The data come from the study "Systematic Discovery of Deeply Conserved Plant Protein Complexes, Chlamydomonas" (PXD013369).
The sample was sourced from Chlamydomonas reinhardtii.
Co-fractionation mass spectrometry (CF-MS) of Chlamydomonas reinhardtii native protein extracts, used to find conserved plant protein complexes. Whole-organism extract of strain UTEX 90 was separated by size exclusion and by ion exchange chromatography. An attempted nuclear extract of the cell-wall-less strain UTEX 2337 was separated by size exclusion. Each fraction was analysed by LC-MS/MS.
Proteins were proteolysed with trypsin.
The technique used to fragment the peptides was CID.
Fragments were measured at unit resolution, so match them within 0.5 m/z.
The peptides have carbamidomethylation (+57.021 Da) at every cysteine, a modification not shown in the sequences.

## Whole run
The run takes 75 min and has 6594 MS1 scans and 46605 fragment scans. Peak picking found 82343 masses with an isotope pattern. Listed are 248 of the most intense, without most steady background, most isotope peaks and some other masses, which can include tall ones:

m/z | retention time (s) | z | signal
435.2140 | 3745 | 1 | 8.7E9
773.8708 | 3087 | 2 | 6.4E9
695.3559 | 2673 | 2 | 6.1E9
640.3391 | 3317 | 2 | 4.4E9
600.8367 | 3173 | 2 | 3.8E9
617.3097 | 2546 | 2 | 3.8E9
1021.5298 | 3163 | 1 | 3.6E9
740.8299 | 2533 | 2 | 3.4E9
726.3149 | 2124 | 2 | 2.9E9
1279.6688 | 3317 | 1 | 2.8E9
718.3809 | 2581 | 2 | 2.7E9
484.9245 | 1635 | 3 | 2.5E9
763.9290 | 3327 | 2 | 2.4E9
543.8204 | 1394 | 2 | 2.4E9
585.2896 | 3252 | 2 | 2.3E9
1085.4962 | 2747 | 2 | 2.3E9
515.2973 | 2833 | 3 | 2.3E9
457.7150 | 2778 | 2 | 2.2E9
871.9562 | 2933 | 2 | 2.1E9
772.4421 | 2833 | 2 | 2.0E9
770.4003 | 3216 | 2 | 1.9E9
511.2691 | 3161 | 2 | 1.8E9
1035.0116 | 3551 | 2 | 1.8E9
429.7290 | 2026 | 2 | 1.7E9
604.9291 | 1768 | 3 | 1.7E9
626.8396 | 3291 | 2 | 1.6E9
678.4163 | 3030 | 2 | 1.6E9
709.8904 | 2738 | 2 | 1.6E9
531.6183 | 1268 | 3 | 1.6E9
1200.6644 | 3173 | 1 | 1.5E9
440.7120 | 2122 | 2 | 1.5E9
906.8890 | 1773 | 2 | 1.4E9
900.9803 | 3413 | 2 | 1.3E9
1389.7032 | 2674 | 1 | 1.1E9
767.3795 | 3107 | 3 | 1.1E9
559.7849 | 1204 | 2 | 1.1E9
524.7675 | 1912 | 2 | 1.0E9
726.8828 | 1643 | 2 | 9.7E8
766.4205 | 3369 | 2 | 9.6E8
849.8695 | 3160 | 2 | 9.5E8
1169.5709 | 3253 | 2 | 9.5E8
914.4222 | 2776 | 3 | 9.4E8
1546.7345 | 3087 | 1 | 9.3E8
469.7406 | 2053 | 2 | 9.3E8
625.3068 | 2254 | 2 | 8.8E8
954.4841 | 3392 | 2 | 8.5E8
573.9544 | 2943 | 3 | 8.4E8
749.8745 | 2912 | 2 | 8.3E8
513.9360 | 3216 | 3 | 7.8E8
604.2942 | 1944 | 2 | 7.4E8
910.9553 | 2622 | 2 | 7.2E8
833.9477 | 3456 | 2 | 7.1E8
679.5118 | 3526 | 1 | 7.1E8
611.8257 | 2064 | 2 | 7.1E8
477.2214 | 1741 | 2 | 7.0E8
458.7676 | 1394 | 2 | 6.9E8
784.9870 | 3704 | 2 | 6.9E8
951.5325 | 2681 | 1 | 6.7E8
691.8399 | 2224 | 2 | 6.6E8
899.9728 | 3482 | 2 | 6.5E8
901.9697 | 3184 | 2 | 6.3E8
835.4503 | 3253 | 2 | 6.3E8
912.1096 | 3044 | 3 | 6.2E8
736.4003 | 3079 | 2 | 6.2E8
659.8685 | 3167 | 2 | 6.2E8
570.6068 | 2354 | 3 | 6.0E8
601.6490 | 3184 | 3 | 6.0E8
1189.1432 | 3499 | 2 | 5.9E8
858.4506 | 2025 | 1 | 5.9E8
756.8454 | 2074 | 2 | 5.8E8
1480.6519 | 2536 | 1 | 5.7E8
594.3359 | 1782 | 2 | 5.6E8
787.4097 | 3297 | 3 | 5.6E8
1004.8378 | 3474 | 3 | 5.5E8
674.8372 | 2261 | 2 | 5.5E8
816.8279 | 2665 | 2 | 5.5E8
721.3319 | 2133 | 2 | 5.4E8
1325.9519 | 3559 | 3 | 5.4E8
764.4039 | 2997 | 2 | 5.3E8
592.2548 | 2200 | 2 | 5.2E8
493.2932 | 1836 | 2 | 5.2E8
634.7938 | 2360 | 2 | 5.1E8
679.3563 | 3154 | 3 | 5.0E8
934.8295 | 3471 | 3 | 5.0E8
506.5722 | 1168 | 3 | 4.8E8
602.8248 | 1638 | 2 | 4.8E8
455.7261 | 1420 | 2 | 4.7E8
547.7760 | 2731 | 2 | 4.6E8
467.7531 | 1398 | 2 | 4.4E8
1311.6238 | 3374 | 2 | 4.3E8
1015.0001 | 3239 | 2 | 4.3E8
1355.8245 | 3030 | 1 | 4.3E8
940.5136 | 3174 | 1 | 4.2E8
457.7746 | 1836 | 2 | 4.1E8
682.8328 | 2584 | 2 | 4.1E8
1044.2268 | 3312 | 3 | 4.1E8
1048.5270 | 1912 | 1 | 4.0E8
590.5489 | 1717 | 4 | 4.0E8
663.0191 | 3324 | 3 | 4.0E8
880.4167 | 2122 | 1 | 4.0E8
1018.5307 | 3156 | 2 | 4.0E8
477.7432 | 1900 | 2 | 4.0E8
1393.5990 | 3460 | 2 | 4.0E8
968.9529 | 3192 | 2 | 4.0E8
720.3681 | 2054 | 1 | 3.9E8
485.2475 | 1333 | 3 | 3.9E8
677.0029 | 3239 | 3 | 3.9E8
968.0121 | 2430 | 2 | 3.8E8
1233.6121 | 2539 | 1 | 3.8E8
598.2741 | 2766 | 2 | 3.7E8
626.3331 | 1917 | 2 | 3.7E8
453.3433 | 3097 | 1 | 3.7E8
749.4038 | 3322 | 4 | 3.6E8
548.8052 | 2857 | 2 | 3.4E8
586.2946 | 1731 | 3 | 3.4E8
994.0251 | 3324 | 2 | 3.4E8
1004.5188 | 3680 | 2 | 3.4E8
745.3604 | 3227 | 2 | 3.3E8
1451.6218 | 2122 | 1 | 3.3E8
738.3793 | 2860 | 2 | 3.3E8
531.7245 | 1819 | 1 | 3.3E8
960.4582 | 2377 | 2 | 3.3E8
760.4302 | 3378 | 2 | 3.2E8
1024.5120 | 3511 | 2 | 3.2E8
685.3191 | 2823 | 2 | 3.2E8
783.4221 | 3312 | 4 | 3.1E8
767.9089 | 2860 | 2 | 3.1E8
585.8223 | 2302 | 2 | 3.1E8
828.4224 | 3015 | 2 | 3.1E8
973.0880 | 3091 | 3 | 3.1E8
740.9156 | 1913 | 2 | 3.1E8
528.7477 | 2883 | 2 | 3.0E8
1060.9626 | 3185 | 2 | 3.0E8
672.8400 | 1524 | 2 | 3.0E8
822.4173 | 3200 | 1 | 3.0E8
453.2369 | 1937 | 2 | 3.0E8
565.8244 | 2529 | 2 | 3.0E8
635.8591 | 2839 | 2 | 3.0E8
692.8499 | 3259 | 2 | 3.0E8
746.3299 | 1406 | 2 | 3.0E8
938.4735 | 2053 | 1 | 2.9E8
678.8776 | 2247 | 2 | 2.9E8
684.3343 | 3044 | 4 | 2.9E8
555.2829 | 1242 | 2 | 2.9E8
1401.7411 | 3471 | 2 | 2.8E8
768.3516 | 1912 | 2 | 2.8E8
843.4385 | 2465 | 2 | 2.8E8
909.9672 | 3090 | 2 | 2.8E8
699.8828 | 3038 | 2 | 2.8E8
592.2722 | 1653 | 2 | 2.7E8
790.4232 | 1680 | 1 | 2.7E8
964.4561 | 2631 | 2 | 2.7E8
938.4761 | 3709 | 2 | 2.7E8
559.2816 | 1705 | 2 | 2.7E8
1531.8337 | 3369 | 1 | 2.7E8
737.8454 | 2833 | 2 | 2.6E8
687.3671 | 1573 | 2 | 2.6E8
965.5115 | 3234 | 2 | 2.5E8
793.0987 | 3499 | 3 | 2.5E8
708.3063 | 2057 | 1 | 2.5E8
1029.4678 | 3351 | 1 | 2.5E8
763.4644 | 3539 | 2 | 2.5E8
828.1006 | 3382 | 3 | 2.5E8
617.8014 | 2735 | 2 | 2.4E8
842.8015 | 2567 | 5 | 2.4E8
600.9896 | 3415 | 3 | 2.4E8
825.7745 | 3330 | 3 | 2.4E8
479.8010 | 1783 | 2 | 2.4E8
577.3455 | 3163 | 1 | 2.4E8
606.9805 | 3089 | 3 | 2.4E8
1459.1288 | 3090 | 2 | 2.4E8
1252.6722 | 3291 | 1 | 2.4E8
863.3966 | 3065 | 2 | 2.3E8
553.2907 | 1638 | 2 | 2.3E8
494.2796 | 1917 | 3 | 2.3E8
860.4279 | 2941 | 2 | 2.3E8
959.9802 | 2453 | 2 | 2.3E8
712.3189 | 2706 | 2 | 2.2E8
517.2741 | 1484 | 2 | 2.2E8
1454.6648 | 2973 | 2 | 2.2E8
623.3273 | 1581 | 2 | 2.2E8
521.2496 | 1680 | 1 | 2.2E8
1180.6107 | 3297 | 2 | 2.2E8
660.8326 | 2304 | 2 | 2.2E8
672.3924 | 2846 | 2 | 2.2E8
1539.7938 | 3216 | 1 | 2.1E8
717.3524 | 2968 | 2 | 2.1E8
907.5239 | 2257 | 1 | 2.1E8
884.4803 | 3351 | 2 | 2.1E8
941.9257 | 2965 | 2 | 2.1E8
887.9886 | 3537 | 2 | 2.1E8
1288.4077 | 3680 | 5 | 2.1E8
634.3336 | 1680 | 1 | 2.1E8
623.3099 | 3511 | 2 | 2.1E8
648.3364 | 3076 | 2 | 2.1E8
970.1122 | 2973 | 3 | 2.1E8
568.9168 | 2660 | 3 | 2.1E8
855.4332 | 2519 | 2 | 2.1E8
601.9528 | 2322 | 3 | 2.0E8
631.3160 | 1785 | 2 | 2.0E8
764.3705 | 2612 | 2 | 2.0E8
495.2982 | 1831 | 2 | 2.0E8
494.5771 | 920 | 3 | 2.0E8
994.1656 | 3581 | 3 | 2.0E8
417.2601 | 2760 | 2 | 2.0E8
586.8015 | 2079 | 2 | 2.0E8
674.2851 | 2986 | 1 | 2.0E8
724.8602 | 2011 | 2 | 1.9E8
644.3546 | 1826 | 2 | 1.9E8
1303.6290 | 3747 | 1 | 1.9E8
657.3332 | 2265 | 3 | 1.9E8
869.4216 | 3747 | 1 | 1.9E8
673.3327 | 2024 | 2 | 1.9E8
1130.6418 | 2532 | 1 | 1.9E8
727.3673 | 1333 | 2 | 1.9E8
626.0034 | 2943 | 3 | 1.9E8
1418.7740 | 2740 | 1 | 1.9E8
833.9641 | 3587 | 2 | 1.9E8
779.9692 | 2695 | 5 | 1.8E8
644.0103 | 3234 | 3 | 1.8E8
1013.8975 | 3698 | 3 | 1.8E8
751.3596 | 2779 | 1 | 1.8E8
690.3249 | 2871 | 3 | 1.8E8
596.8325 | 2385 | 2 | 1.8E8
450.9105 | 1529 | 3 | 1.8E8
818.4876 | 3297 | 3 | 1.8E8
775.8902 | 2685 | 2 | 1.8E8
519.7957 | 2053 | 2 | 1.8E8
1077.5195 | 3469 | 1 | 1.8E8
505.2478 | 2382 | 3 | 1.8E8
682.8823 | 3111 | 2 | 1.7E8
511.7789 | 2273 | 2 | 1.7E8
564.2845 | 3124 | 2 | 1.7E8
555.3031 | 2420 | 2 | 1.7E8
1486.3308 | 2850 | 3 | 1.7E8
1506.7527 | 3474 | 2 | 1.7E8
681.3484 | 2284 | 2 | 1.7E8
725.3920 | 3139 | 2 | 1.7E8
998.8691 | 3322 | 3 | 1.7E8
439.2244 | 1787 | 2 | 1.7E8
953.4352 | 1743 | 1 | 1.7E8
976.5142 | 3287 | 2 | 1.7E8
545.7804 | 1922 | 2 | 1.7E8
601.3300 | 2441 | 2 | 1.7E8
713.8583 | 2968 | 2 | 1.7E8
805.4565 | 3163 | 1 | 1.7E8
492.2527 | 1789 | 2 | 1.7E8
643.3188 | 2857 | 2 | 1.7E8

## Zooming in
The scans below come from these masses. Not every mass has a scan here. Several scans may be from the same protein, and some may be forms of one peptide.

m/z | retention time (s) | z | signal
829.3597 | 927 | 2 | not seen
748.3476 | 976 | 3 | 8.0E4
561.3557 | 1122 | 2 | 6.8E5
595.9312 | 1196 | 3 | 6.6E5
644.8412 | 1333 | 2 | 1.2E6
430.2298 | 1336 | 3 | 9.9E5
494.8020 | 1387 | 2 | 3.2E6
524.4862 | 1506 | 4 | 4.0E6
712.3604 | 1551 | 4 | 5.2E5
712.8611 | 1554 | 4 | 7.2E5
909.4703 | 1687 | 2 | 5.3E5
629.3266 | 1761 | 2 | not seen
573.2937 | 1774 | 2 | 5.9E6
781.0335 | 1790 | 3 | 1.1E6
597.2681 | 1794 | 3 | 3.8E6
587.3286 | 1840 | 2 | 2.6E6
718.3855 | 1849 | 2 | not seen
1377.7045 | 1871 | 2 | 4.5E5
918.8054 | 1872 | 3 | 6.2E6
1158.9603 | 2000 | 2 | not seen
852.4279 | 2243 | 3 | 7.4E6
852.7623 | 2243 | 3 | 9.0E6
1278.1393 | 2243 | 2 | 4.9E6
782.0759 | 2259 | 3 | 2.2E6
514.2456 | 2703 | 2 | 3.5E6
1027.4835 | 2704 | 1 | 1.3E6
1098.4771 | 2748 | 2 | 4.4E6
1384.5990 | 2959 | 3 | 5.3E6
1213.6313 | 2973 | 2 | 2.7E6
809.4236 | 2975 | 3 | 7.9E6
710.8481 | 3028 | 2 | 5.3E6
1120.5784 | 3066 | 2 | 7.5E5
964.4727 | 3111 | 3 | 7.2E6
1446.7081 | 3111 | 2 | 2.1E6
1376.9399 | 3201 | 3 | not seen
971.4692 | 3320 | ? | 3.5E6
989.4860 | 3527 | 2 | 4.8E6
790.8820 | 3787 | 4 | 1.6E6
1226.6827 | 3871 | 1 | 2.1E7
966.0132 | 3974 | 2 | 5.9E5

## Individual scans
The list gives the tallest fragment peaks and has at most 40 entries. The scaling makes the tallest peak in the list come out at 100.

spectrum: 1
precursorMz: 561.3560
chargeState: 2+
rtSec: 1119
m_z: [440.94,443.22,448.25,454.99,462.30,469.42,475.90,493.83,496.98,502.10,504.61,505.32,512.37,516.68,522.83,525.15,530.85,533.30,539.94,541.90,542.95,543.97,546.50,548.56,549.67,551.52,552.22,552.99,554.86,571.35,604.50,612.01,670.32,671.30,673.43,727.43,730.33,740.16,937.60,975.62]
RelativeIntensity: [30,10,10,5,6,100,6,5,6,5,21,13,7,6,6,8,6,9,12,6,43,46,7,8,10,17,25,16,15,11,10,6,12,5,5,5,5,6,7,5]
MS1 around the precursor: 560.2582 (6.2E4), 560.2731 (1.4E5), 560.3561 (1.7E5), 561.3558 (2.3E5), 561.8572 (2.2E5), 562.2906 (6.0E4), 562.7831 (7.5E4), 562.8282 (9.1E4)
Fragment assignments: y5 = 443.22, y6 = 571.35, y7 = 670.32, y9++ = 440.94, y10 = 937.60, y10++ = 469.42, b11 = 975.62, b6-H2O = 533.30, parent-H2O++ = 552.22, y7 isotope = 671.30
Assignment: LAGPLVKPAGAK 99%
Source protein: Exosome complex component RRP45 (CHLRE_03g175000v5, A0A2K3DXB8)

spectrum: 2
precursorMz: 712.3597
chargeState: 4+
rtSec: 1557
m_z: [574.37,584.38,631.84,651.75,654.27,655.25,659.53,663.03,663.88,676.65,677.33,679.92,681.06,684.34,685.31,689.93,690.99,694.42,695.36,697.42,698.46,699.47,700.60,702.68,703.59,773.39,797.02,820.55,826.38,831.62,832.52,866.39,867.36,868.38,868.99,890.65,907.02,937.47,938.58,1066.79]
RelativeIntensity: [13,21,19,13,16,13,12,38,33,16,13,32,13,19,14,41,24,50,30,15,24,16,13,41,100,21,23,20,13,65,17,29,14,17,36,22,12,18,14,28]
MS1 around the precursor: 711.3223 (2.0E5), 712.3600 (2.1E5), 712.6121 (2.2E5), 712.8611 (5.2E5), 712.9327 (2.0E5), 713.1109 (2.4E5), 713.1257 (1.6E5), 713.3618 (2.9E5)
Fragment assignments: y5 = 574.37, y6 = 703.59, y7 = 866.39, y8 = 937.47, y15++ = 831.62, y20++ = 1066.79, y23+++ = 797.02, y27+++ = 907.02, b15++ = 677.33, b8-H2O = 697.42, y7 isotope = 867.36, y8 isotope = 938.58
Assignment: QDGSAAGKPSASKPAESLNLAYESDKPK 90%
Source protein: CREG-like beta-barrel domain-containing protein (CHLRE_12g520200v5, A8J605)

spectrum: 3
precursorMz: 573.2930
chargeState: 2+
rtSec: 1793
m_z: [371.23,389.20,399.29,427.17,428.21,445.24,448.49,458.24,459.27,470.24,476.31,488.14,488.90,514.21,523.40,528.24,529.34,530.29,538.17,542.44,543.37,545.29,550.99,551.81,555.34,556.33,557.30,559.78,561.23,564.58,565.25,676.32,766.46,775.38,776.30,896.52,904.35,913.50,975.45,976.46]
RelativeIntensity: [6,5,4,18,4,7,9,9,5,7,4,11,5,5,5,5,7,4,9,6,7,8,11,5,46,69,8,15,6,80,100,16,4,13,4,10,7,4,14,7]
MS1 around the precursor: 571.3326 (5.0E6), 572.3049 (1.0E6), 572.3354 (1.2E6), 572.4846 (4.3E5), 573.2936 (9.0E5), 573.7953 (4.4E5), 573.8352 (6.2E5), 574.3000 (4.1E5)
Fragment assignments: y5 = 561.23, y6 = 676.32, y7 = 775.38, y8 = 904.35, y9 = 975.45, y9++ = 488.14, y10++ = 538.17, b4 = 371.23, b5 = 470.24, parent-H2O++ = 564.58, parent-NH3++ = 565.25, y7 isotope = 776.30, y9 isotope = 976.46
Assignment: AVAEVDLDSAR 99%
Source protein: U2A'/phosphoprotein 32 family A C-terminal domain-containing protein (CHLRE_09g389300v5, A0A2K3DDL5)

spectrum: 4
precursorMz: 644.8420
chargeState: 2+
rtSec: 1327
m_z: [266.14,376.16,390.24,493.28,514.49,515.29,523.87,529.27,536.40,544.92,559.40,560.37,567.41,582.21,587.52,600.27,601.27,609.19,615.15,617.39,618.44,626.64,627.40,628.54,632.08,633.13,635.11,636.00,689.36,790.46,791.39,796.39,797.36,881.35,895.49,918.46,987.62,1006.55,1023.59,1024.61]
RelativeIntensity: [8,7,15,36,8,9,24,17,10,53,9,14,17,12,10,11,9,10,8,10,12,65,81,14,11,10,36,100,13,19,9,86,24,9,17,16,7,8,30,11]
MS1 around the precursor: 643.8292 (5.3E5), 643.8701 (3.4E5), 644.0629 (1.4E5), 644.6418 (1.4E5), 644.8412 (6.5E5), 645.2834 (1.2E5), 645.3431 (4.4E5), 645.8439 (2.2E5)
Fragment assignments: y5 = 529.27, y8 = 796.39, y9 = 895.49, y10 = 1023.59, b2 = 266.14, b4 = 493.28, y10-NH3 = 1006.55, y11-H2O++ = 567.41, b3-H2O = 376.16, parent-H2O++ = 636.00, y8 isotope = 797.36, y10 isotope = 1024.61
Assignment: HQQVPGLPAEGR 85%
Source protein: Exosome complex component RRP45 (CHLRE_03g175000v5, A0A2K3DXB8)

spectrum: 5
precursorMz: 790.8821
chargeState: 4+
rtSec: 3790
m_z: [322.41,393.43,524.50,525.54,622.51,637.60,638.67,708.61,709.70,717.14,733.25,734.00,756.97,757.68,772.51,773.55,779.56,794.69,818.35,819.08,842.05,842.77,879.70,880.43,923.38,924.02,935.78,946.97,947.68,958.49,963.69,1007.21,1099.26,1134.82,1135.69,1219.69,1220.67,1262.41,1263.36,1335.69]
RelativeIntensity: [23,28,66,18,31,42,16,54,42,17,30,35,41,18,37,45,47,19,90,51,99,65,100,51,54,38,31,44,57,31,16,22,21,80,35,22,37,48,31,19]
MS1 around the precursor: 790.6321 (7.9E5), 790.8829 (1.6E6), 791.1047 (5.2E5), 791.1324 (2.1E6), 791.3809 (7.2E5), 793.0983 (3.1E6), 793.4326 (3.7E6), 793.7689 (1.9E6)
Fragment assignments: y2 = 322.41, y3 = 393.43, y4 = 524.50, y5 = 637.60, y6 = 708.61, y7 = 779.56, y9 = 963.69, b14++ = 773.55, b17++ = 1007.21, b19++ = 1099.26, b19+++ = 733.25, b20++ = 1134.82, b20+++ = 756.97, b21+++ = 794.69, b22+++ = 818.35, b23++ = 1262.41, b23+++ = 842.05, b24+++ = 879.70, b26+++ = 946.97, y4 isotope = 525.54, y5 isotope = 638.67
Assignment: VDCHVLDHGGNLLDCCFLAALAALMAFR selected as M+1 90%
Source protein: Exosome complex component RRP45 (CHLRE_03g175000v5, A0A2K3DXB8)

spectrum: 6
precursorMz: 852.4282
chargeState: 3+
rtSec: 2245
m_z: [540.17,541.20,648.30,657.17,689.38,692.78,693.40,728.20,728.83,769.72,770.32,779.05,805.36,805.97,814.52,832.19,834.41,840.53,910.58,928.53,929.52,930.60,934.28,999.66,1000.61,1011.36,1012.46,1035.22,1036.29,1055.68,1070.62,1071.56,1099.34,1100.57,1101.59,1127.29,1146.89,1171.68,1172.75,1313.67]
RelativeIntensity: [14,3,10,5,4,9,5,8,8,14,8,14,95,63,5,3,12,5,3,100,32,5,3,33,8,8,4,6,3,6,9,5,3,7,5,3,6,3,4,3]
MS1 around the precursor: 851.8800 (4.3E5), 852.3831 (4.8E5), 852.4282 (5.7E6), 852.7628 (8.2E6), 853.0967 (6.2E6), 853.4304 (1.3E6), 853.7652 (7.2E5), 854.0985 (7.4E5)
Fragment assignments: y7 = 689.38, y10 = 928.53, y11 = 999.66, y12 = 1100.57, y13 = 1171.68, b7 = 540.17, b12 = 1011.36, b17++ = 692.78, b18++ = 728.20, b19++ = 779.05, b26++ = 1055.68, y25-H2O++ = 1070.62, b19-H2O++ = 769.72, b20-H2O++ = 805.36, b16-H2O++ or y15-H2O++ = 648.30, b7 isotope = 541.20, y10 isotope = 929.52, y11 isotope = 1000.61, b12 isotope = 1012.46, y12 isotope = 1101.59
Assignment: DPAGGAAPTTTAGSSAAATAPAATAATVAR 90%
Source protein: Exosome complex component RRP45 (CHLRE_03g175000v5, A0A2K3DXB8)

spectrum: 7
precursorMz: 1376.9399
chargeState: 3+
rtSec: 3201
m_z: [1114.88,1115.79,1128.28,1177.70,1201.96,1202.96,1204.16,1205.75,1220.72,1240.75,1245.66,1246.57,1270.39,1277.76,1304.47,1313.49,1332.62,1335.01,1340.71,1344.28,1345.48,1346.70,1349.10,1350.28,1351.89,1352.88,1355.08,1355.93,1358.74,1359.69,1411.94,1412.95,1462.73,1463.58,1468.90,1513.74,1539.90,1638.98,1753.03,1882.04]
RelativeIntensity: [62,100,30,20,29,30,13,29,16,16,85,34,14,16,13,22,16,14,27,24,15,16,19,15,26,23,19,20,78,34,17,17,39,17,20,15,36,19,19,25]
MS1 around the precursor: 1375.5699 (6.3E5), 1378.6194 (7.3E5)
Fragment assignments: nothing assigned
Assignment: no reliable match

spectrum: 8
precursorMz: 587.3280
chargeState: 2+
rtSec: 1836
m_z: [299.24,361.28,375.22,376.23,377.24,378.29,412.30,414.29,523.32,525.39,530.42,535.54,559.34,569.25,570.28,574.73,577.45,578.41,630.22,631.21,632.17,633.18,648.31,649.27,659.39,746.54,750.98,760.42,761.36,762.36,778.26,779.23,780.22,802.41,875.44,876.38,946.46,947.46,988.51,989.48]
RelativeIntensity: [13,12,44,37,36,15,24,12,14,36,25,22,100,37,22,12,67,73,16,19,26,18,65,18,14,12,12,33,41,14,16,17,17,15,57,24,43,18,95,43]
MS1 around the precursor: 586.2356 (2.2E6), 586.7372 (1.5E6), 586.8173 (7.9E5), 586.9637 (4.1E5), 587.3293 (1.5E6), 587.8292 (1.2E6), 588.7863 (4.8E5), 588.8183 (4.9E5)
Fragment assignments: y4 = 530.42, y5 = 659.39, y6 = 760.42, y7 = 875.44, y8 = 988.51, b3 = 299.24, b4 = 414.29, parent-H2O++ = 578.41, y7 isotope = 876.38, y8 isotope = 989.48
Assignment: GKLDTEELLR 99%
Source protein: 38 kDa ribosome-associated protein (Rap38, Q6Y682)

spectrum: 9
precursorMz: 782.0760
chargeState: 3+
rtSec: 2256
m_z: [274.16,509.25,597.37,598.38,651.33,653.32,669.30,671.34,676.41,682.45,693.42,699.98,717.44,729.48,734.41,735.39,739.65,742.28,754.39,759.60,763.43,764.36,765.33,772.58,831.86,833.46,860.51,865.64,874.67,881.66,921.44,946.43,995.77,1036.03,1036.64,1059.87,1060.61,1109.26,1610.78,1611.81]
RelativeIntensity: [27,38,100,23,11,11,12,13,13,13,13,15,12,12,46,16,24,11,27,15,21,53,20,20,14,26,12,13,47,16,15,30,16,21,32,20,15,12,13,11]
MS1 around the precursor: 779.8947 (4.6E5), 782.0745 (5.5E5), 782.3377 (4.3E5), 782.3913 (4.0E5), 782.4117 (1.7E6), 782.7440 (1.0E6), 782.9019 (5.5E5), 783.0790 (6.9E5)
Fragment assignments: y2 = 274.16, y5 = 597.37, y6 = 734.41, y7 = 833.46, y16++ = 831.86, y17++ = 881.66, y19++ = 995.77, y21+++ = 739.65, b6 = 682.45, b14++ = 699.98, b16 = 1610.78, b17++ = 874.67, b20++ = 1036.03, y6-NH3 = 717.44, b17-H2O++ = 865.64, y8 or y18++ = 946.43, y5 isotope = 598.38, y6 isotope = 735.39, b16 isotope = 1611.81
Assignment: KPEVEVGGESGSEIIVHPPEVR 90%
Source protein: Exosome complex component RRP45 (CHLRE_03g175000v5, A0A2K3DXB8)

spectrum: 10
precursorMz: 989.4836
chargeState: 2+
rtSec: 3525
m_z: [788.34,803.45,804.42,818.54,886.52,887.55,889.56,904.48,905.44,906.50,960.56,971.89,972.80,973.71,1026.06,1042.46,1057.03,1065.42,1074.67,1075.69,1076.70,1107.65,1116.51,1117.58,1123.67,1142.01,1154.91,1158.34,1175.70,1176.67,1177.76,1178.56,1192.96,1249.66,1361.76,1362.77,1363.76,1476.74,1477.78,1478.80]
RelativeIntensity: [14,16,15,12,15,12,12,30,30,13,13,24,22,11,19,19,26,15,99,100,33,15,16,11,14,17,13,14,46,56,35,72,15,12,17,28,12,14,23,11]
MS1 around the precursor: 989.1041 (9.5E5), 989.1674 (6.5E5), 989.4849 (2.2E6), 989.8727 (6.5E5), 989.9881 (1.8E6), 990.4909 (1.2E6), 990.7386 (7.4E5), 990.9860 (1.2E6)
Fragment assignments: y10 = 1074.67, y11 = 1175.70, y12 = 1361.76, y13 = 1476.74, b7 = 803.45, b8 = 904.48, y9-NH3 = 960.56, b8-H2O = 886.52, a11 = 1249.66
Assignment: AMADLDWTPEFGLVDGLK 60%
Source protein: 38 kDa ribosome-associated protein (Rap38, Q6Y682), if the peptide is right

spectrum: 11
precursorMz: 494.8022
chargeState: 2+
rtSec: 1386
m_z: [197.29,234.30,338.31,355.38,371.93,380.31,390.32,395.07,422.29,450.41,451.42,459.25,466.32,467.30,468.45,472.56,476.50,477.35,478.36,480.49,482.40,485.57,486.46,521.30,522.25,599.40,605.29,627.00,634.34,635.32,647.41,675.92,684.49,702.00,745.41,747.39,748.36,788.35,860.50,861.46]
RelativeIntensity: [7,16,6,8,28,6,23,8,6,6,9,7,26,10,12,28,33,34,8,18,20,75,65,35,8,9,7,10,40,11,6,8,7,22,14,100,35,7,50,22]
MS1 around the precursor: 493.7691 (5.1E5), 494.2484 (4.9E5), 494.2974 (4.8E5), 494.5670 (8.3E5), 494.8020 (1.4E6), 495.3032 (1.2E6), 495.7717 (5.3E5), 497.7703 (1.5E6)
Fragment assignments: y4 = 390.32, y5 = 521.30, y6 = 634.34, y7 = 747.39, y8 = 860.50, b3 = 355.38, b4 = 468.45, b5 = 599.40, b3-NH3 = 338.31, b4-H2O = 450.41, b4-NH3 = 451.42, parent-H2O++ = 485.57, y5 isotope = 522.25, y6 isotope = 635.32, y7 isotope = 748.36, y8 isotope = 861.46
Assignment: KILLMGGTR 99%
Source protein: 38 kDa ribosome-associated protein (Rap38, Q6Y682)

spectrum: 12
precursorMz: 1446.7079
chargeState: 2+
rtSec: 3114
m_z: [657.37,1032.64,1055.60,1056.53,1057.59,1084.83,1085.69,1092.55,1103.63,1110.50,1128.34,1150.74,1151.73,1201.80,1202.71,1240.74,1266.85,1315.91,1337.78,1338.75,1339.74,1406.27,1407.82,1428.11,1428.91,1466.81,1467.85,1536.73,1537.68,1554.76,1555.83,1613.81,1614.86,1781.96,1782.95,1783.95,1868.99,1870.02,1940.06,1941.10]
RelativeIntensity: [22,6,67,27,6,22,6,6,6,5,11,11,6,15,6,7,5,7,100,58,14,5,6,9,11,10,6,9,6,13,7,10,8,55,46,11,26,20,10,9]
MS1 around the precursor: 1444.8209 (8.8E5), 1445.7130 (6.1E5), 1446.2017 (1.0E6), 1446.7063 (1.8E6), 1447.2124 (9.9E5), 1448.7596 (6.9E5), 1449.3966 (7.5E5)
Fragment assignments: y6 = 657.37, y10 = 1055.60, y12 = 1240.74, y13 = 1337.78, y14 = 1466.81, y15 = 1613.81, y17 = 1781.96, y18 = 1868.99, y19 = 1940.06, y21++ = 1084.83, y22++ = 1128.34, y23++ = 1201.80, y25++ = 1315.91, b10 = 1110.50, b14 = 1554.76, b10-H2O = 1092.55, b13-H2O = 1407.82, b14-H2O = 1536.73, y10 isotope = 1056.53, y13 isotope = 1338.75, y14 isotope = 1467.85, b14 isotope = 1555.83, y15 isotope = 1614.86, y17 isotope = 1782.95, y18 isotope = 1870.02, y19 isotope = 1941.10
Assignment: FNVEFSPMASPAFEPGKPGEDAIQVAR selected as M+1 99%
Source protein: Exosome complex component RRP45 (CHLRE_03g175000v5, A0A2K3DXB8)

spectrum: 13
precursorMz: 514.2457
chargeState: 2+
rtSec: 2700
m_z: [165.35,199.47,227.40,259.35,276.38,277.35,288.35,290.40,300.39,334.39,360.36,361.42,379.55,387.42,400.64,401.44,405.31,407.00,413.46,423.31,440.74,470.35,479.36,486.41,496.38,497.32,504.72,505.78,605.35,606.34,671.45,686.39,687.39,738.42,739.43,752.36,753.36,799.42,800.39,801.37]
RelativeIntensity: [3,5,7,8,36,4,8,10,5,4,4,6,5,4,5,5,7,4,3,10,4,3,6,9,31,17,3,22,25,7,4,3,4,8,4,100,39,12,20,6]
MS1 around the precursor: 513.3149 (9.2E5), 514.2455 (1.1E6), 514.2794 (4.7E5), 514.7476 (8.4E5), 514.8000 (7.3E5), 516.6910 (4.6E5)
Fragment assignments: y2 = 290.40, y5 = 605.35, y6 = 752.36, b2 = 276.38, b3 = 423.31, b6 = 738.42, b2-NH3 = 259.35, b6 isotope = 739.43, y6 isotope = 753.36
Assignment: FQFSLDDR 99%
Source protein: Exosome complex component RRP45 (CHLRE_03g175000v5, A0A2K3DXB8)

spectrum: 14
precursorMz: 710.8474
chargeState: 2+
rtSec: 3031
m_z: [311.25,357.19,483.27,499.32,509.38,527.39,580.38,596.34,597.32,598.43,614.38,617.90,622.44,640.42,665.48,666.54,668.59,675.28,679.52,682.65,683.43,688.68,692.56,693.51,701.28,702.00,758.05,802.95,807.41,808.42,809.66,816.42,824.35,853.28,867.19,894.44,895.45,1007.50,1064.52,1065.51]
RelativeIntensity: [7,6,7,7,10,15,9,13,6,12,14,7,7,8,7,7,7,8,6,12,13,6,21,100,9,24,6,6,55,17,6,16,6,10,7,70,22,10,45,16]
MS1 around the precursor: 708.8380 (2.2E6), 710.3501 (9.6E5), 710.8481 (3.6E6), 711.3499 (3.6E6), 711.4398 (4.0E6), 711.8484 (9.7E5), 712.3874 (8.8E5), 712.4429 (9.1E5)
Fragment assignments: y6 = 807.41, y7 = 894.44, y8 = 1007.50, y9 = 1064.52, y11++ = 617.90, y12++ = 675.28, b4 = 357.19, b6 = 527.39, b7 = 614.38, y10-H2O++ = 580.38, b6-H2O = 509.38, b7-H2O = 596.34, a6 = 499.32, a8 = 683.43, parent-H2O++ = 702.00, y6 isotope = 808.42, y7 isotope = 895.45, y9 isotope = 1065.51
Assignment: ADGIGLSPEQFMR 99%
Source protein: Exosome complex component RRP45 (CHLRE_03g175000v5, A0A2K3DXB8)

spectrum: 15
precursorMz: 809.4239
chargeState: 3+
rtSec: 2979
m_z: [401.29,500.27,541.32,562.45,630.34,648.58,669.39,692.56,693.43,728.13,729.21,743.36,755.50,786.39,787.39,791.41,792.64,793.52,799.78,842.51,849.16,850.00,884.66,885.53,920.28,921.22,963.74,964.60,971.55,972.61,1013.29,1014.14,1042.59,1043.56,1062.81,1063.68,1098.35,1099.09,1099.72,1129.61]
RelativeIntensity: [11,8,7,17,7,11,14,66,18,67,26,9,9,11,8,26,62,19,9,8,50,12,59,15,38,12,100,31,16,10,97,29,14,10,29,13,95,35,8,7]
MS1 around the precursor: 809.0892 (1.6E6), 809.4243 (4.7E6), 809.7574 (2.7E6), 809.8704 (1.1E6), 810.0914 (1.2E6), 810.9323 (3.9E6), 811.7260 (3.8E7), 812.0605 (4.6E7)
Fragment assignments: y7 = 755.50, y10++ = 562.45, y12++ = 692.56, y13++ = 728.13, y14++ = 792.64, y15++ = 849.16, y17++ = 920.28, y18++ = 963.74, y19++ = 1013.29, y20++ = 1062.81, y21++ = 1098.35, b4 = 401.29, b5 = 500.27, b9 = 842.51, b10 = 971.55, b11 = 1042.59, a7 = 630.34, y16++ or b17++ = 884.66, b10 isotope = 972.61, b11 isotope = 1043.56
Assignment: VMAVVSAALEAPYPDRPSEGPLR selected as M+1 99%
Source protein: Exosome complex component RRP45 (CHLRE_03g175000v5, A0A2K3DXB8)

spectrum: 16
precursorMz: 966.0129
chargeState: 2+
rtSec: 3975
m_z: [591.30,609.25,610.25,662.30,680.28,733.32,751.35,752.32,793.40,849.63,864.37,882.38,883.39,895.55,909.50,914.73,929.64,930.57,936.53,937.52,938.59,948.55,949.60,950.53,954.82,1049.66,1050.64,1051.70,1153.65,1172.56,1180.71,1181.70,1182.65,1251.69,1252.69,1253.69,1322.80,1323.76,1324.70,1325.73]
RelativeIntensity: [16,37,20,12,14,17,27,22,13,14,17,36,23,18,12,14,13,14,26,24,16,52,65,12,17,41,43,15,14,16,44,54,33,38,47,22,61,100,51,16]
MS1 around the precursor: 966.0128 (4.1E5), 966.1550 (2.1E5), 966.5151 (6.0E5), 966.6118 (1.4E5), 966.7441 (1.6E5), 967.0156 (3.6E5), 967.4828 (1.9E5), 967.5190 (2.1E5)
Fragment assignments: y5 = 609.25, y6 = 680.28, y7 = 751.35, y8 = 882.38, b9 = 936.53, b10 = 1049.66, b11 = 1180.71, b12 = 1251.69, b13 = 1322.80, y5-H2O = 591.30, y6-H2O = 662.30, y7-H2O = 733.32, y8-H2O = 864.37, y8 isotope = 883.39
Assignment: VAPEIALELLMAANFLDT 90%
Source protein: Elongin-C (CHLRE_01g061442v5, A8JCS9)

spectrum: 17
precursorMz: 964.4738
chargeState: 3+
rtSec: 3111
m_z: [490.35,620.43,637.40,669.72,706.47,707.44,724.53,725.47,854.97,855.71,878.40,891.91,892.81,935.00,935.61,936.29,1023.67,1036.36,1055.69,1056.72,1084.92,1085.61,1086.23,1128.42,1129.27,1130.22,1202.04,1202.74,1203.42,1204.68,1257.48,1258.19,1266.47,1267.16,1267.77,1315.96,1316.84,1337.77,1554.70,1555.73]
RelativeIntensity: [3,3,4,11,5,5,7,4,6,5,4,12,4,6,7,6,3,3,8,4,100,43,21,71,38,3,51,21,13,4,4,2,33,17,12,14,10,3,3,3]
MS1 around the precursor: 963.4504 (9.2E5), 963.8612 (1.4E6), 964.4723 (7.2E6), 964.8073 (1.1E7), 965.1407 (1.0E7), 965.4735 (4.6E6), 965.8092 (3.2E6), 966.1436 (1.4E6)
Fragment assignments: y10 = 1055.69, y13 = 1337.77, y13++ = 669.72, y17++ = 891.91, y18++ = 935.00, y20++ = 1036.36, y21++ = 1084.92, y22++ = 1128.42, y23++ = 1202.04, y24++ = 1266.47, y25++ = 1315.96, b4 = 490.35, b5 = 637.40, b9 = 1023.67, b14 = 1554.70, b16++ = 854.97, b6-H2O = 706.47, b6-NH3 = 707.44, y10 isotope = 1056.72, b14 isotope = 1555.73
Assignment: FNVEFSPMASPAFEPGKPGEDAIQVAR 90%
Source protein: Exosome complex component RRP45 (CHLRE_03g175000v5, A0A2K3DXB8)

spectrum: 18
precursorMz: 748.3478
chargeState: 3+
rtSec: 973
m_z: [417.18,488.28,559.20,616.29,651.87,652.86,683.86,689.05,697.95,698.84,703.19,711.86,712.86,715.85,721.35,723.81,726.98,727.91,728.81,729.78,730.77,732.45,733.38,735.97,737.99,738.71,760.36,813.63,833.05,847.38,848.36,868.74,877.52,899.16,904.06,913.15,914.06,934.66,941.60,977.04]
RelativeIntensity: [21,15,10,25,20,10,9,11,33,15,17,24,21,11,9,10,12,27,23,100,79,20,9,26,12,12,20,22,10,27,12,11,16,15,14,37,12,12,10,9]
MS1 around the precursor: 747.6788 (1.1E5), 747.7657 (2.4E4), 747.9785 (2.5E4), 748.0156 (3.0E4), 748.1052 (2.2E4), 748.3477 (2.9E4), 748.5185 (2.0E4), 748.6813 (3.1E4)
Fragment assignments: y5 = 417.18, y6 = 488.28, y7 = 559.20, y8 = 616.29, y9 = 703.19, y10 = 760.36, y11 = 847.38, y21++ = 899.16, y22++ = 934.66, b16++ = 697.95, b19++ = 813.63, b21++ = 877.52, b22++ = 913.15, b23++ = 941.60, b24++ = 977.04, b17-H2O++ = 732.45, b22-H2O++ = 904.06, y11 isotope = 848.36
Assignment: GSSAAASDAHPTNAGVSGSGAAGAGGR selected as M+2 90%
Source protein: U2A'/phosphoprotein 32 family A C-terminal domain-containing protein (CHLRE_09g389300v5, A0A2K3DDL5)

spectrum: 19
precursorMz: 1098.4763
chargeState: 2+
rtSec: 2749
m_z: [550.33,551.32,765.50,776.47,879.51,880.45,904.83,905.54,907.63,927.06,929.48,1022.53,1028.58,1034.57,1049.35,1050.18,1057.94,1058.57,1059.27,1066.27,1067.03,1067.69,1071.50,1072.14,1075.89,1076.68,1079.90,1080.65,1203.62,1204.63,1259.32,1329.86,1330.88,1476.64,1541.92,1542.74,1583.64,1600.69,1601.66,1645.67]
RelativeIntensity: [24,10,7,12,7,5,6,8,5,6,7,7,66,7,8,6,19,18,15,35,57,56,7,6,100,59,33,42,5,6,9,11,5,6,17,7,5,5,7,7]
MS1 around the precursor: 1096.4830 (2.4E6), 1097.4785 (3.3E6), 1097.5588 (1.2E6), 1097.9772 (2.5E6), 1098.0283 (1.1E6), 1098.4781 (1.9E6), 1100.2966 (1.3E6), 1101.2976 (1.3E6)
Fragment assignments: nothing assigned
Assignment: none found

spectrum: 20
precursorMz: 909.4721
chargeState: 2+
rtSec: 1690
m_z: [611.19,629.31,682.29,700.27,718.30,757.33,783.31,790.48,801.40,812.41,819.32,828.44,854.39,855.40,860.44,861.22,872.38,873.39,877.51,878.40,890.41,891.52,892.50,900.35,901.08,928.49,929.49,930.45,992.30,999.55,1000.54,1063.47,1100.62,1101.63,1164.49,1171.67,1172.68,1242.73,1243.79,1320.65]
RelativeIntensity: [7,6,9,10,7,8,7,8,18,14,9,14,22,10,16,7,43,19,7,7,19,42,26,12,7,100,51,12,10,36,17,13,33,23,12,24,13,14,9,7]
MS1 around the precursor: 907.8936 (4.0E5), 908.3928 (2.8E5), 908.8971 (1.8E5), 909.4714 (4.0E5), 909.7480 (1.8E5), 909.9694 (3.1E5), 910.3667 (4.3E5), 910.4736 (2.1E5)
Against scan 6, the neutral mass is about 737.33 Da lighter. Recurring here: that scan's y10, y11, y12 and y13.
Fragment assignments: y10 = 928.49, y11 = 999.55, y12 = 1100.62, y13 = 1171.67, y14 = 1242.73, b9 = 718.30, b10 = 819.32, b11 = 890.41, b8-H2O = 629.31, b9-H2O = 700.27, b10-H2O = 801.40, b11-H2O = 872.38, parent-H2O++ = 900.35, b11-H2O isotope = 873.39, y10 isotope = 929.49, y11 isotope = 1000.54, y12 isotope = 1101.63, y13 isotope = 1172.68, y14 isotope = 1243.79
Assignment: TTAGSSAAATAPAATAATVAR 90%
Source protein: Exosome complex component RRP45 (CHLRE_03g175000v5, A0A2K3DXB8)

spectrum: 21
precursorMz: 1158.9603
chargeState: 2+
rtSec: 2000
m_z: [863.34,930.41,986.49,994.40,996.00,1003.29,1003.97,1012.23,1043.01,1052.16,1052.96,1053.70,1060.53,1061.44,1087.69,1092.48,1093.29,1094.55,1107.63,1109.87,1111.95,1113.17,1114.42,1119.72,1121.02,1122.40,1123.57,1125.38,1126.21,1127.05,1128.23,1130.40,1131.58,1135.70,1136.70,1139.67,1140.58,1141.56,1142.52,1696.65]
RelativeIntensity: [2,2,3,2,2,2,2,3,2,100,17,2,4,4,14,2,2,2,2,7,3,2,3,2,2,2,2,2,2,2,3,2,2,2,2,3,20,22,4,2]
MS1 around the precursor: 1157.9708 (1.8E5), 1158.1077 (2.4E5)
Fragment assignments: y16 = 1696.65, y20++ = 1052.16, y21++ = 1087.69, b11 = 1094.55, y20-H2O++ = 1043.01
Assignment: AAAPPPDDDDEDDDMEDAGVGAK selected as M+1 85%
Source protein: Exosome complex component RRP45 (CHLRE_03g175000v5, A0A2K3DXB8)

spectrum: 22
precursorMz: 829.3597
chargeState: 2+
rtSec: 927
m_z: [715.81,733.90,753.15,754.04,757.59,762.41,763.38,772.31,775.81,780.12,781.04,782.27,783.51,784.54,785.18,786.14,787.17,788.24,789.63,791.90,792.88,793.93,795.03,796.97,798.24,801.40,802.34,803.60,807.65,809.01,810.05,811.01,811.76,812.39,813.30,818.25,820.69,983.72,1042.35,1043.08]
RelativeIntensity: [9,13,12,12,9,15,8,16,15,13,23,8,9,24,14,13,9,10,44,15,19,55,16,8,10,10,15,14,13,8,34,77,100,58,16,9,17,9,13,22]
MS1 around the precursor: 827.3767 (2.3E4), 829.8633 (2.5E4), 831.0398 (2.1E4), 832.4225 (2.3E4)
Fragment assignments: nothing assigned
Assignment: not identified

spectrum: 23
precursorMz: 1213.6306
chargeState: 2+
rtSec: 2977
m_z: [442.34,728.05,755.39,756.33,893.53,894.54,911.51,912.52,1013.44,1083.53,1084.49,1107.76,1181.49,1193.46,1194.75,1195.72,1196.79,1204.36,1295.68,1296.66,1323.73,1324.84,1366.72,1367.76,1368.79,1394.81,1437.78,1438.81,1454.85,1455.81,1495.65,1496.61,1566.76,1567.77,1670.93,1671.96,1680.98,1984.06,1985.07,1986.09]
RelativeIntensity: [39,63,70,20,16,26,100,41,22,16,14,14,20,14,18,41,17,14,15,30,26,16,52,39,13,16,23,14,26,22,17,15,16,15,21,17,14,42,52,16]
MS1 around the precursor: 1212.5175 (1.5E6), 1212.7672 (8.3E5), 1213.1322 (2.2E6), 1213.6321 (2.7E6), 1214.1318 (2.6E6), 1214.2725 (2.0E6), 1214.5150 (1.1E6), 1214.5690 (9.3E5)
Fragment assignments: y4 = 442.34, y7 = 755.39, y8 = 911.51, y13 = 1454.85, y13++ = 728.05, y19++ = 1013.44, b16 = 1670.93, b19 = 1984.06, y8-H2O = 893.53, y8-NH3 = 894.54, y12-NH3 = 1366.72, y13-NH3 = 1437.78, y14-NH3 = 1566.76, parent-H2O++ = 1204.36, y7 isotope = 756.33, y8 isotope = 912.52, y12-NH3 isotope = 1367.76, y13-NH3 isotope = 1438.81, y13 isotope = 1455.81, y14-NH3 isotope = 1567.77, b16 isotope = 1671.96, b19 isotope = 1985.07
Assignment: VMAVVSAALEAPYPDRPSEGPLR selected as M+1 60%
Source protein: Exosome complex component RRP45 (CHLRE_03g175000v5, A0A2K3DXB8), if the peptide is right

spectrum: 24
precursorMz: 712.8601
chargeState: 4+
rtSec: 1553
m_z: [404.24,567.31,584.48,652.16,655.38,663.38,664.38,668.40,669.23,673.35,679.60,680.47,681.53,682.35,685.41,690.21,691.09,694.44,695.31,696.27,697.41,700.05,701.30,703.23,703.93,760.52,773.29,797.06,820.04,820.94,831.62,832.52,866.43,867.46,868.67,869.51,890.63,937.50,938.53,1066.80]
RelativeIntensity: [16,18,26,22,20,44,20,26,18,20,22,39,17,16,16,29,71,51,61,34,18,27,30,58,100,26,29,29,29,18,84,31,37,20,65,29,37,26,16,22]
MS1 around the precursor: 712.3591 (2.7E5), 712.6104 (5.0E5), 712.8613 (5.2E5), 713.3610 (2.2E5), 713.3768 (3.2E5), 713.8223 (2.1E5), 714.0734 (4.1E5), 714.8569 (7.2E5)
Fragment assignments: y6 = 703.23, y7 = 866.43, y8 = 937.50, y15++ = 831.62, y20++ = 1066.80, y22+++ = 773.29, y23+++ = 797.06, y6-H2O = 685.41, b15-H2O++ = 668.40, y26+++ or b26+++ = 868.67, y7 isotope = 867.46, y8 isotope = 938.53
Assignment: QDGSAAGKPSASKPAESLNLAYESDKPK selected as M+2 90%
Source protein: CREG-like beta-barrel domain-containing protein (CHLRE_12g520200v5, A8J605)

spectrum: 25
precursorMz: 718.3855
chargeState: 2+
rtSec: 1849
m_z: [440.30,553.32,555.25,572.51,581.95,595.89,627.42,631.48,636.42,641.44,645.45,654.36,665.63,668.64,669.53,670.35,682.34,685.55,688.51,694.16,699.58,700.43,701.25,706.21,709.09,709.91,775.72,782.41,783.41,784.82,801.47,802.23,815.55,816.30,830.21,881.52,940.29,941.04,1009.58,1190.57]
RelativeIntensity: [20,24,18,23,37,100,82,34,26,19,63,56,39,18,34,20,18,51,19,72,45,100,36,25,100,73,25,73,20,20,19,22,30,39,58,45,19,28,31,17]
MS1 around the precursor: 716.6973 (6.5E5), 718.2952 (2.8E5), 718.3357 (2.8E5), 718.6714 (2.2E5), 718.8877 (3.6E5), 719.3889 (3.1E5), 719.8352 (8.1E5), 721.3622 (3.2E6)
Fragment assignments: y4 = 440.30, y5 = 553.32, y7 = 782.41, y8 = 881.52, y9 = 1009.58, y12++ = 641.44, b6 = 555.25, b7 = 654.36, b12 = 1190.57, b12++ = 595.89, b13++ = 645.45, b7-H2O or b13-H2O++ = 636.42, parent-H2O++ = 709.09, y7 isotope = 783.41
Assignment: PGSGQQVTQLGHVK 99%
Source protein: 38 kDa ribosome-associated protein (Rap38, Q6Y682)

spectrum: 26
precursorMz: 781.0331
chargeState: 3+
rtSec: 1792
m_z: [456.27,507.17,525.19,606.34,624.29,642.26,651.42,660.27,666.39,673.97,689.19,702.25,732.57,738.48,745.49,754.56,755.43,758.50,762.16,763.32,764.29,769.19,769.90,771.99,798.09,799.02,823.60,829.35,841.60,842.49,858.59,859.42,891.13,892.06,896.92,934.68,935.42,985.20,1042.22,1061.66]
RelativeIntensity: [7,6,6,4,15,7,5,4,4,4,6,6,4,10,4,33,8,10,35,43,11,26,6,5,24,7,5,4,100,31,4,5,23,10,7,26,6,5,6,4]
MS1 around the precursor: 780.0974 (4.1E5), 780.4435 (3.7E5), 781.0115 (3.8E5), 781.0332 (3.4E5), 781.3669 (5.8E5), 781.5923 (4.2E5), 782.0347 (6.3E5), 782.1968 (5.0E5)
Fragment assignments: y8 = 758.50, y9 = 829.35, y17++ = 754.56, y18++ = 798.09, y19++ = 841.60, y20++ = 891.13, y21++ = 934.68, y22++ = 985.20, y24++ = 1042.22, y25+++ = 738.48, b7 = 660.27, b5-H2O = 456.27, b7-H2O = 642.26
Assignment: EEGGTSVSSPTPAAAAVAGGSGMHGR 90%
Source protein: U2A'/phosphoprotein 32 family A C-terminal domain-containing protein (CHLRE_09g389300v5, A0A2K3DDL5)

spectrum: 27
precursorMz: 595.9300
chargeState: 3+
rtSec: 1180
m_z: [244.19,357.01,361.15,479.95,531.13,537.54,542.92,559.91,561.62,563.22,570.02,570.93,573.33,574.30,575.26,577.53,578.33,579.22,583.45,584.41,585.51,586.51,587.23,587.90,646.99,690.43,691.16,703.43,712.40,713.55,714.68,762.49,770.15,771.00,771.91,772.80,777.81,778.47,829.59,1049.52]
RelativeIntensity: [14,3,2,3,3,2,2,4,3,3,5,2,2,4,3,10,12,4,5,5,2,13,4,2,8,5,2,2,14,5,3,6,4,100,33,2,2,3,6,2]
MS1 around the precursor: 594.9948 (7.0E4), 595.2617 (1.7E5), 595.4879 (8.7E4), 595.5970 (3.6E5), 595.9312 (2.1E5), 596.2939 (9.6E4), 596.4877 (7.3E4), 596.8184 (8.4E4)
Fragment assignments: y2 = 244.19, y11++ = 646.99, y12++ = 712.40, y13++ = 777.81, b3 = 361.15, b13++ = 771.00
Assignment: NDMMPHREEDAVDPK selected as M+2 85%
Source protein: 38 kDa ribosome-associated protein (Rap38, Q6Y682)

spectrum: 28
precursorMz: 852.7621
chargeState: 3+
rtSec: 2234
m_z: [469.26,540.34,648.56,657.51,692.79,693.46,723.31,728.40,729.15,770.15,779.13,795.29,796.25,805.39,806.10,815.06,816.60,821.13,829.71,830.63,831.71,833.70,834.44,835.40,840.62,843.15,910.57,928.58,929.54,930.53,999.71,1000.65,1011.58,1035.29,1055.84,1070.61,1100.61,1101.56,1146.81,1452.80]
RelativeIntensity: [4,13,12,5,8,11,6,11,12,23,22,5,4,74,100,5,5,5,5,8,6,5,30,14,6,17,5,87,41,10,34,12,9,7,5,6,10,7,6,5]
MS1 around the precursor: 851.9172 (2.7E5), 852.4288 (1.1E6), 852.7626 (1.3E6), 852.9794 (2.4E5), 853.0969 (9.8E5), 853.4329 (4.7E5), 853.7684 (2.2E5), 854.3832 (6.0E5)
Fragment assignments: y10 = 928.58, y11 = 999.71, y12 = 1100.61, b6 = 469.26, b7 = 540.34, b12 = 1011.58, b18++ = 728.40, b19++ = 779.13, b26++ = 1055.84, y10-H2O = 910.57, y24-H2O++ = 1035.29, y25-H2O++ = 1070.61, b19-H2O++ = 770.15, b20-H2O++ = 805.39, b28-H2O++ = 1146.81, b16-H2O++ or y15-H2O++ = 648.56, b17++ or y16-NH3++ = 692.79, y10 isotope = 929.54, y11 isotope = 1000.65, y12 isotope = 1101.56
Assignment: DPAGGAAPTTTAGSSAAATAPAATAATVAR selected as M+1 90%
Source protein: Exosome complex component RRP45 (CHLRE_03g175000v5, A0A2K3DXB8)

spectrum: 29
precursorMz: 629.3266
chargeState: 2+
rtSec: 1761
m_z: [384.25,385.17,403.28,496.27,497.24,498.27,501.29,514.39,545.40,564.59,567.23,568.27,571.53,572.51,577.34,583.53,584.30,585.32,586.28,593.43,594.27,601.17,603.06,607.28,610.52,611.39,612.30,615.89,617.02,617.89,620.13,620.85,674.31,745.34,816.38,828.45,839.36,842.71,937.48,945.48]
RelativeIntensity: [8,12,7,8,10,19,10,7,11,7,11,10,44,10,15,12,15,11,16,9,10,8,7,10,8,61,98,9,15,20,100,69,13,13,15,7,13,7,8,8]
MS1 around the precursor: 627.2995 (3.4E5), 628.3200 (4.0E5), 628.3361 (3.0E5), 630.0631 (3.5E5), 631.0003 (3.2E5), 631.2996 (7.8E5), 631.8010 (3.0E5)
Fragment assignments: y3 = 403.28, y5 = 545.40, y6 = 674.31, y7 = 745.34, y8 = 816.38, y9 = 945.48, b6 = 584.30, y3-H2O = 385.17, b5-NH3 = 496.27, b6-NH3 = 567.23, parent-H2O++ = 620.13
Assignment: QALEAAEAAEVR 99%
Source protein: Trichohyalin-plectin-homology domain-containing protein (CHLRE_02g078550v5, A0A2K3E0E3)

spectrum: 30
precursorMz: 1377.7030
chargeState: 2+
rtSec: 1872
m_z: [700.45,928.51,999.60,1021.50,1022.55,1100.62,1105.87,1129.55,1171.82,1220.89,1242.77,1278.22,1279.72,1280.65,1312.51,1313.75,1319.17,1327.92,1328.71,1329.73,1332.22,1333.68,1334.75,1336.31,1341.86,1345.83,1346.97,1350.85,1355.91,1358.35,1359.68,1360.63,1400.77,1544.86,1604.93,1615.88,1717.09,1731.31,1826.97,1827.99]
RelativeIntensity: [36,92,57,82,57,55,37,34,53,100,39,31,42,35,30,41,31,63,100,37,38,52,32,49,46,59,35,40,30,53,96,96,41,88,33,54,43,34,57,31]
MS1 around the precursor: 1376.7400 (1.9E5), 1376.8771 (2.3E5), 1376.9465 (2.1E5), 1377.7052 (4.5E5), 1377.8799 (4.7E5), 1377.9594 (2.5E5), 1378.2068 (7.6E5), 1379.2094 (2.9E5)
Compared with scan 6, this peptide measures about 199.13 Da heavier. Shared peaks include scan 6's y10, y11, y12 and y13.
Fragment assignments: y10 = 928.51, y11 = 999.60, y12 = 1100.62, y13 = 1171.82, y14 = 1242.77, y15 = 1313.75, y16 = 1400.77, y18 = 1544.86, y19 = 1615.88, y20 = 1717.09, y29++ = 1220.89, y30++ = 1278.22, b22 = 1826.97, b12-NH3 = 1021.50, b12-NH3 isotope = 1022.55, b22 isotope = 1827.99
Assignment: AKDPAGGAAPTTTAGSSAAATAPAATAATVAR 90%
Source protein: Exosome complex component RRP45 (CHLRE_03g175000v5, A0A2K3DXB8)

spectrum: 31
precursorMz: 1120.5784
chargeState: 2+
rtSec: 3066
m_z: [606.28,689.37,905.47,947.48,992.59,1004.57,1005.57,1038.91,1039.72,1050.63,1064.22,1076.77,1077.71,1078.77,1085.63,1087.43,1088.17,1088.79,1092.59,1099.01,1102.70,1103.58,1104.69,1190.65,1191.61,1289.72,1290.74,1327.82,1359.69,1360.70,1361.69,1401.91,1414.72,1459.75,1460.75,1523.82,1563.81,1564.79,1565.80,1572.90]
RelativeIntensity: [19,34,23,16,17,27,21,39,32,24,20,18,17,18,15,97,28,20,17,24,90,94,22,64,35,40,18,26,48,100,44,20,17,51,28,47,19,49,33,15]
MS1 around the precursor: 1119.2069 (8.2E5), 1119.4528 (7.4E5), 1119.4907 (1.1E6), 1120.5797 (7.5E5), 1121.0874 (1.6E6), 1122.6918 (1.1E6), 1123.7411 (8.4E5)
Fragment assignments: y6 = 689.37, y8 = 905.47, y9 = 1004.57, y11 = 1190.65, y12 = 1289.72, y13 = 1360.70, y14 = 1459.75, y15 = 1572.90, y22++ = 1064.22, b12 = 1050.63, y9 isotope = 1005.57, y11 isotope = 1191.61, y12 isotope = 1290.74, y13 isotope = 1361.69, y14 isotope = 1460.75
Assignment: LPGGGANTLVAVADVTDSAQVER 90%
Source protein: Ketoreductase domain-containing protein (CHLRE_01g028600v5, A8HQC2)

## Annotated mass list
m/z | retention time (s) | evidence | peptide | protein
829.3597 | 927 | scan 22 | unassigned | -
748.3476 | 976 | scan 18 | GSSAAASDAHPTNAGVSGSGAAGAGGR selected as M+2 | U2A'/phosphoprotein 32 family A C-terminal domain-containing protein (A0A2K3DDL5)
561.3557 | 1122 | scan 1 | LAGPLVKPAGAK | Exosome complex component RRP45 (A0A2K3DXB8)
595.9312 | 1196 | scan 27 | NDMMPHREEDAVDPK selected as M+2 | Rap38
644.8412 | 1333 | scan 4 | HQQVPGLPAEGR | Exosome complex component RRP45 (A0A2K3DXB8)
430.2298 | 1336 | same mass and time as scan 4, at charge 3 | HQQVPGLPAEGR | Exosome complex component RRP45 (A0A2K3DXB8)
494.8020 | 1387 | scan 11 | KILLMGGTR | Rap38
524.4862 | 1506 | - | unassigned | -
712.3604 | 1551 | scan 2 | QDGSAAGKPSASKPAESLNLAYESDKPK | CREG-like beta-barrel domain-containing protein (A8J605)
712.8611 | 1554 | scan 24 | QDGSAAGKPSASKPAESLNLAYESDKPK selected as M+2 | CREG-like beta-barrel domain-containing protein (A8J605)
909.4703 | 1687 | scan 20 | TTAGSSAAATAPAATAATVAR | Exosome complex component RRP45 (A0A2K3DXB8)
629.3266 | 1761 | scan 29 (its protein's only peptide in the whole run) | QALEAAEAAEVR | Trichohyalin-plectin-homology domain-containing protein (A0A2K3E0E3) (rests on one peptide)
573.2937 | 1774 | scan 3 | AVAEVDLDSAR | U2A'/phosphoprotein 32 family A C-terminal domain-containing protein (A0A2K3DDL5)
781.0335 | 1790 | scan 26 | EEGGTSVSSPTPAAAAVAGGSGMHGR | U2A'/phosphoprotein 32 family A C-terminal domain-containing protein (A0A2K3DDL5)
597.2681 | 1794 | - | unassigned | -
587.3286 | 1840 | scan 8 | GKLDTEELLR | Rap38
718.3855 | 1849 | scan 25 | PGSGQQVTQLGHVK | Rap38
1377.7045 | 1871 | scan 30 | AKDPAGGAAPTTTAGSSAAATAPAATAATVAR | Exosome complex component RRP45 (A0A2K3DXB8)
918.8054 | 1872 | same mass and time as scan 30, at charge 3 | AKDPAGGAAPTTTAGSSAAATAPAATAATVAR | Exosome complex component RRP45 (A0A2K3DXB8)
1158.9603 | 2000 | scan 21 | AAAPPPDDDDEDDDMEDAGVGAK selected as M+1 | Exosome complex component RRP45 (A0A2K3DXB8)
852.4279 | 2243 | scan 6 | DPAGGAAPTTTAGSSAAATAPAATAATVAR | Exosome complex component RRP45 (A0A2K3DXB8)
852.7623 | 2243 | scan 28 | DPAGGAAPTTTAGSSAAATAPAATAATVAR selected as M+1 | Exosome complex component RRP45 (A0A2K3DXB8)
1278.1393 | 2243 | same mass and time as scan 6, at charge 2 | DPAGGAAPTTTAGSSAAATAPAATAATVAR | Exosome complex component RRP45 (A0A2K3DXB8)
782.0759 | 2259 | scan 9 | KPEVEVGGESGSEIIVHPPEVR | Exosome complex component RRP45 (A0A2K3DXB8)
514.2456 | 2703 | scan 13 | FQFSLDDR | Exosome complex component RRP45 (A0A2K3DXB8)
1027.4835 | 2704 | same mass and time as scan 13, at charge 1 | FQFSLDDR | Exosome complex component RRP45 (A0A2K3DXB8)
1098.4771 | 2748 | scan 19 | unassigned | -
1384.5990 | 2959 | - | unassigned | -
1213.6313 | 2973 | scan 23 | VMAVVSAALEAPYPDRPSEGPLR selected as M+1 (uncertain) | Exosome complex component RRP45 (A0A2K3DXB8), if the peptide is right
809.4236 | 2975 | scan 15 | VMAVVSAALEAPYPDRPSEGPLR selected as M+1 | Exosome complex component RRP45 (A0A2K3DXB8)
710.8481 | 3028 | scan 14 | ADGIGLSPEQFMR | Exosome complex component RRP45 (A0A2K3DXB8)
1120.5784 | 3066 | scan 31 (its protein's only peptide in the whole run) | LPGGGANTLVAVADVTDSAQVER | Ketoreductase domain-containing protein (A8HQC2) (rests on one peptide)
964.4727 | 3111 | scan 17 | FNVEFSPMASPAFEPGKPGEDAIQVAR | Exosome complex component RRP45 (A0A2K3DXB8)
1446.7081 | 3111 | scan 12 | FNVEFSPMASPAFEPGKPGEDAIQVAR selected as M+1 | Exosome complex component RRP45 (A0A2K3DXB8)
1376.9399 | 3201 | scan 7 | unassigned | -
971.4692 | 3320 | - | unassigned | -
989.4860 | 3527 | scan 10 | AMADLDWTPEFGLVDGLK (uncertain) | Rap38, if the peptide is right
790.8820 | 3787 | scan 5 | VDCHVLDHGGNLLDCCFLAALAALMAFR selected as M+1 | Exosome complex component RRP45 (A0A2K3DXB8)
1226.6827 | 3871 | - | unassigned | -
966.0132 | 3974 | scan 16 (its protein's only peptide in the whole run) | VAPEIALELLMAANFLDT | Elongin-C (A8JCS9) (rests on one peptide)

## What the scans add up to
- Scans 1, 4, 5, 6, 9, 12, 13, 14, 15, 17, 20, 21, 28 and 30: 12 peptides of Exosome complex component RRP45 (CHLRE_03g175000v5, A0A2K3DXB8). These scans cover residues 41-48, 59-108, 138-187, 244-256, 291-302, 309-340, 394-416 and 427-438 of its 507 residues. Scan 23 may belong here too.
- Scans 3, 18 and 26: 3 peptides of U2A'/phosphoprotein 32 family A C-terminal domain-containing protein (CHLRE_09g389300v5, A0A2K3DDL5). These scans cover residues 598-608 and 738-790 of its 1047 residues.
- Scans 8, 11, 25 and 27: 4 peptides of 38 kDa ribosome-associated protein (Rap38, Q6Y682). These scans cover residues 60-68, 176-190, 195-204 and 244-257 of its 401 residues. Scan 10 may belong here too.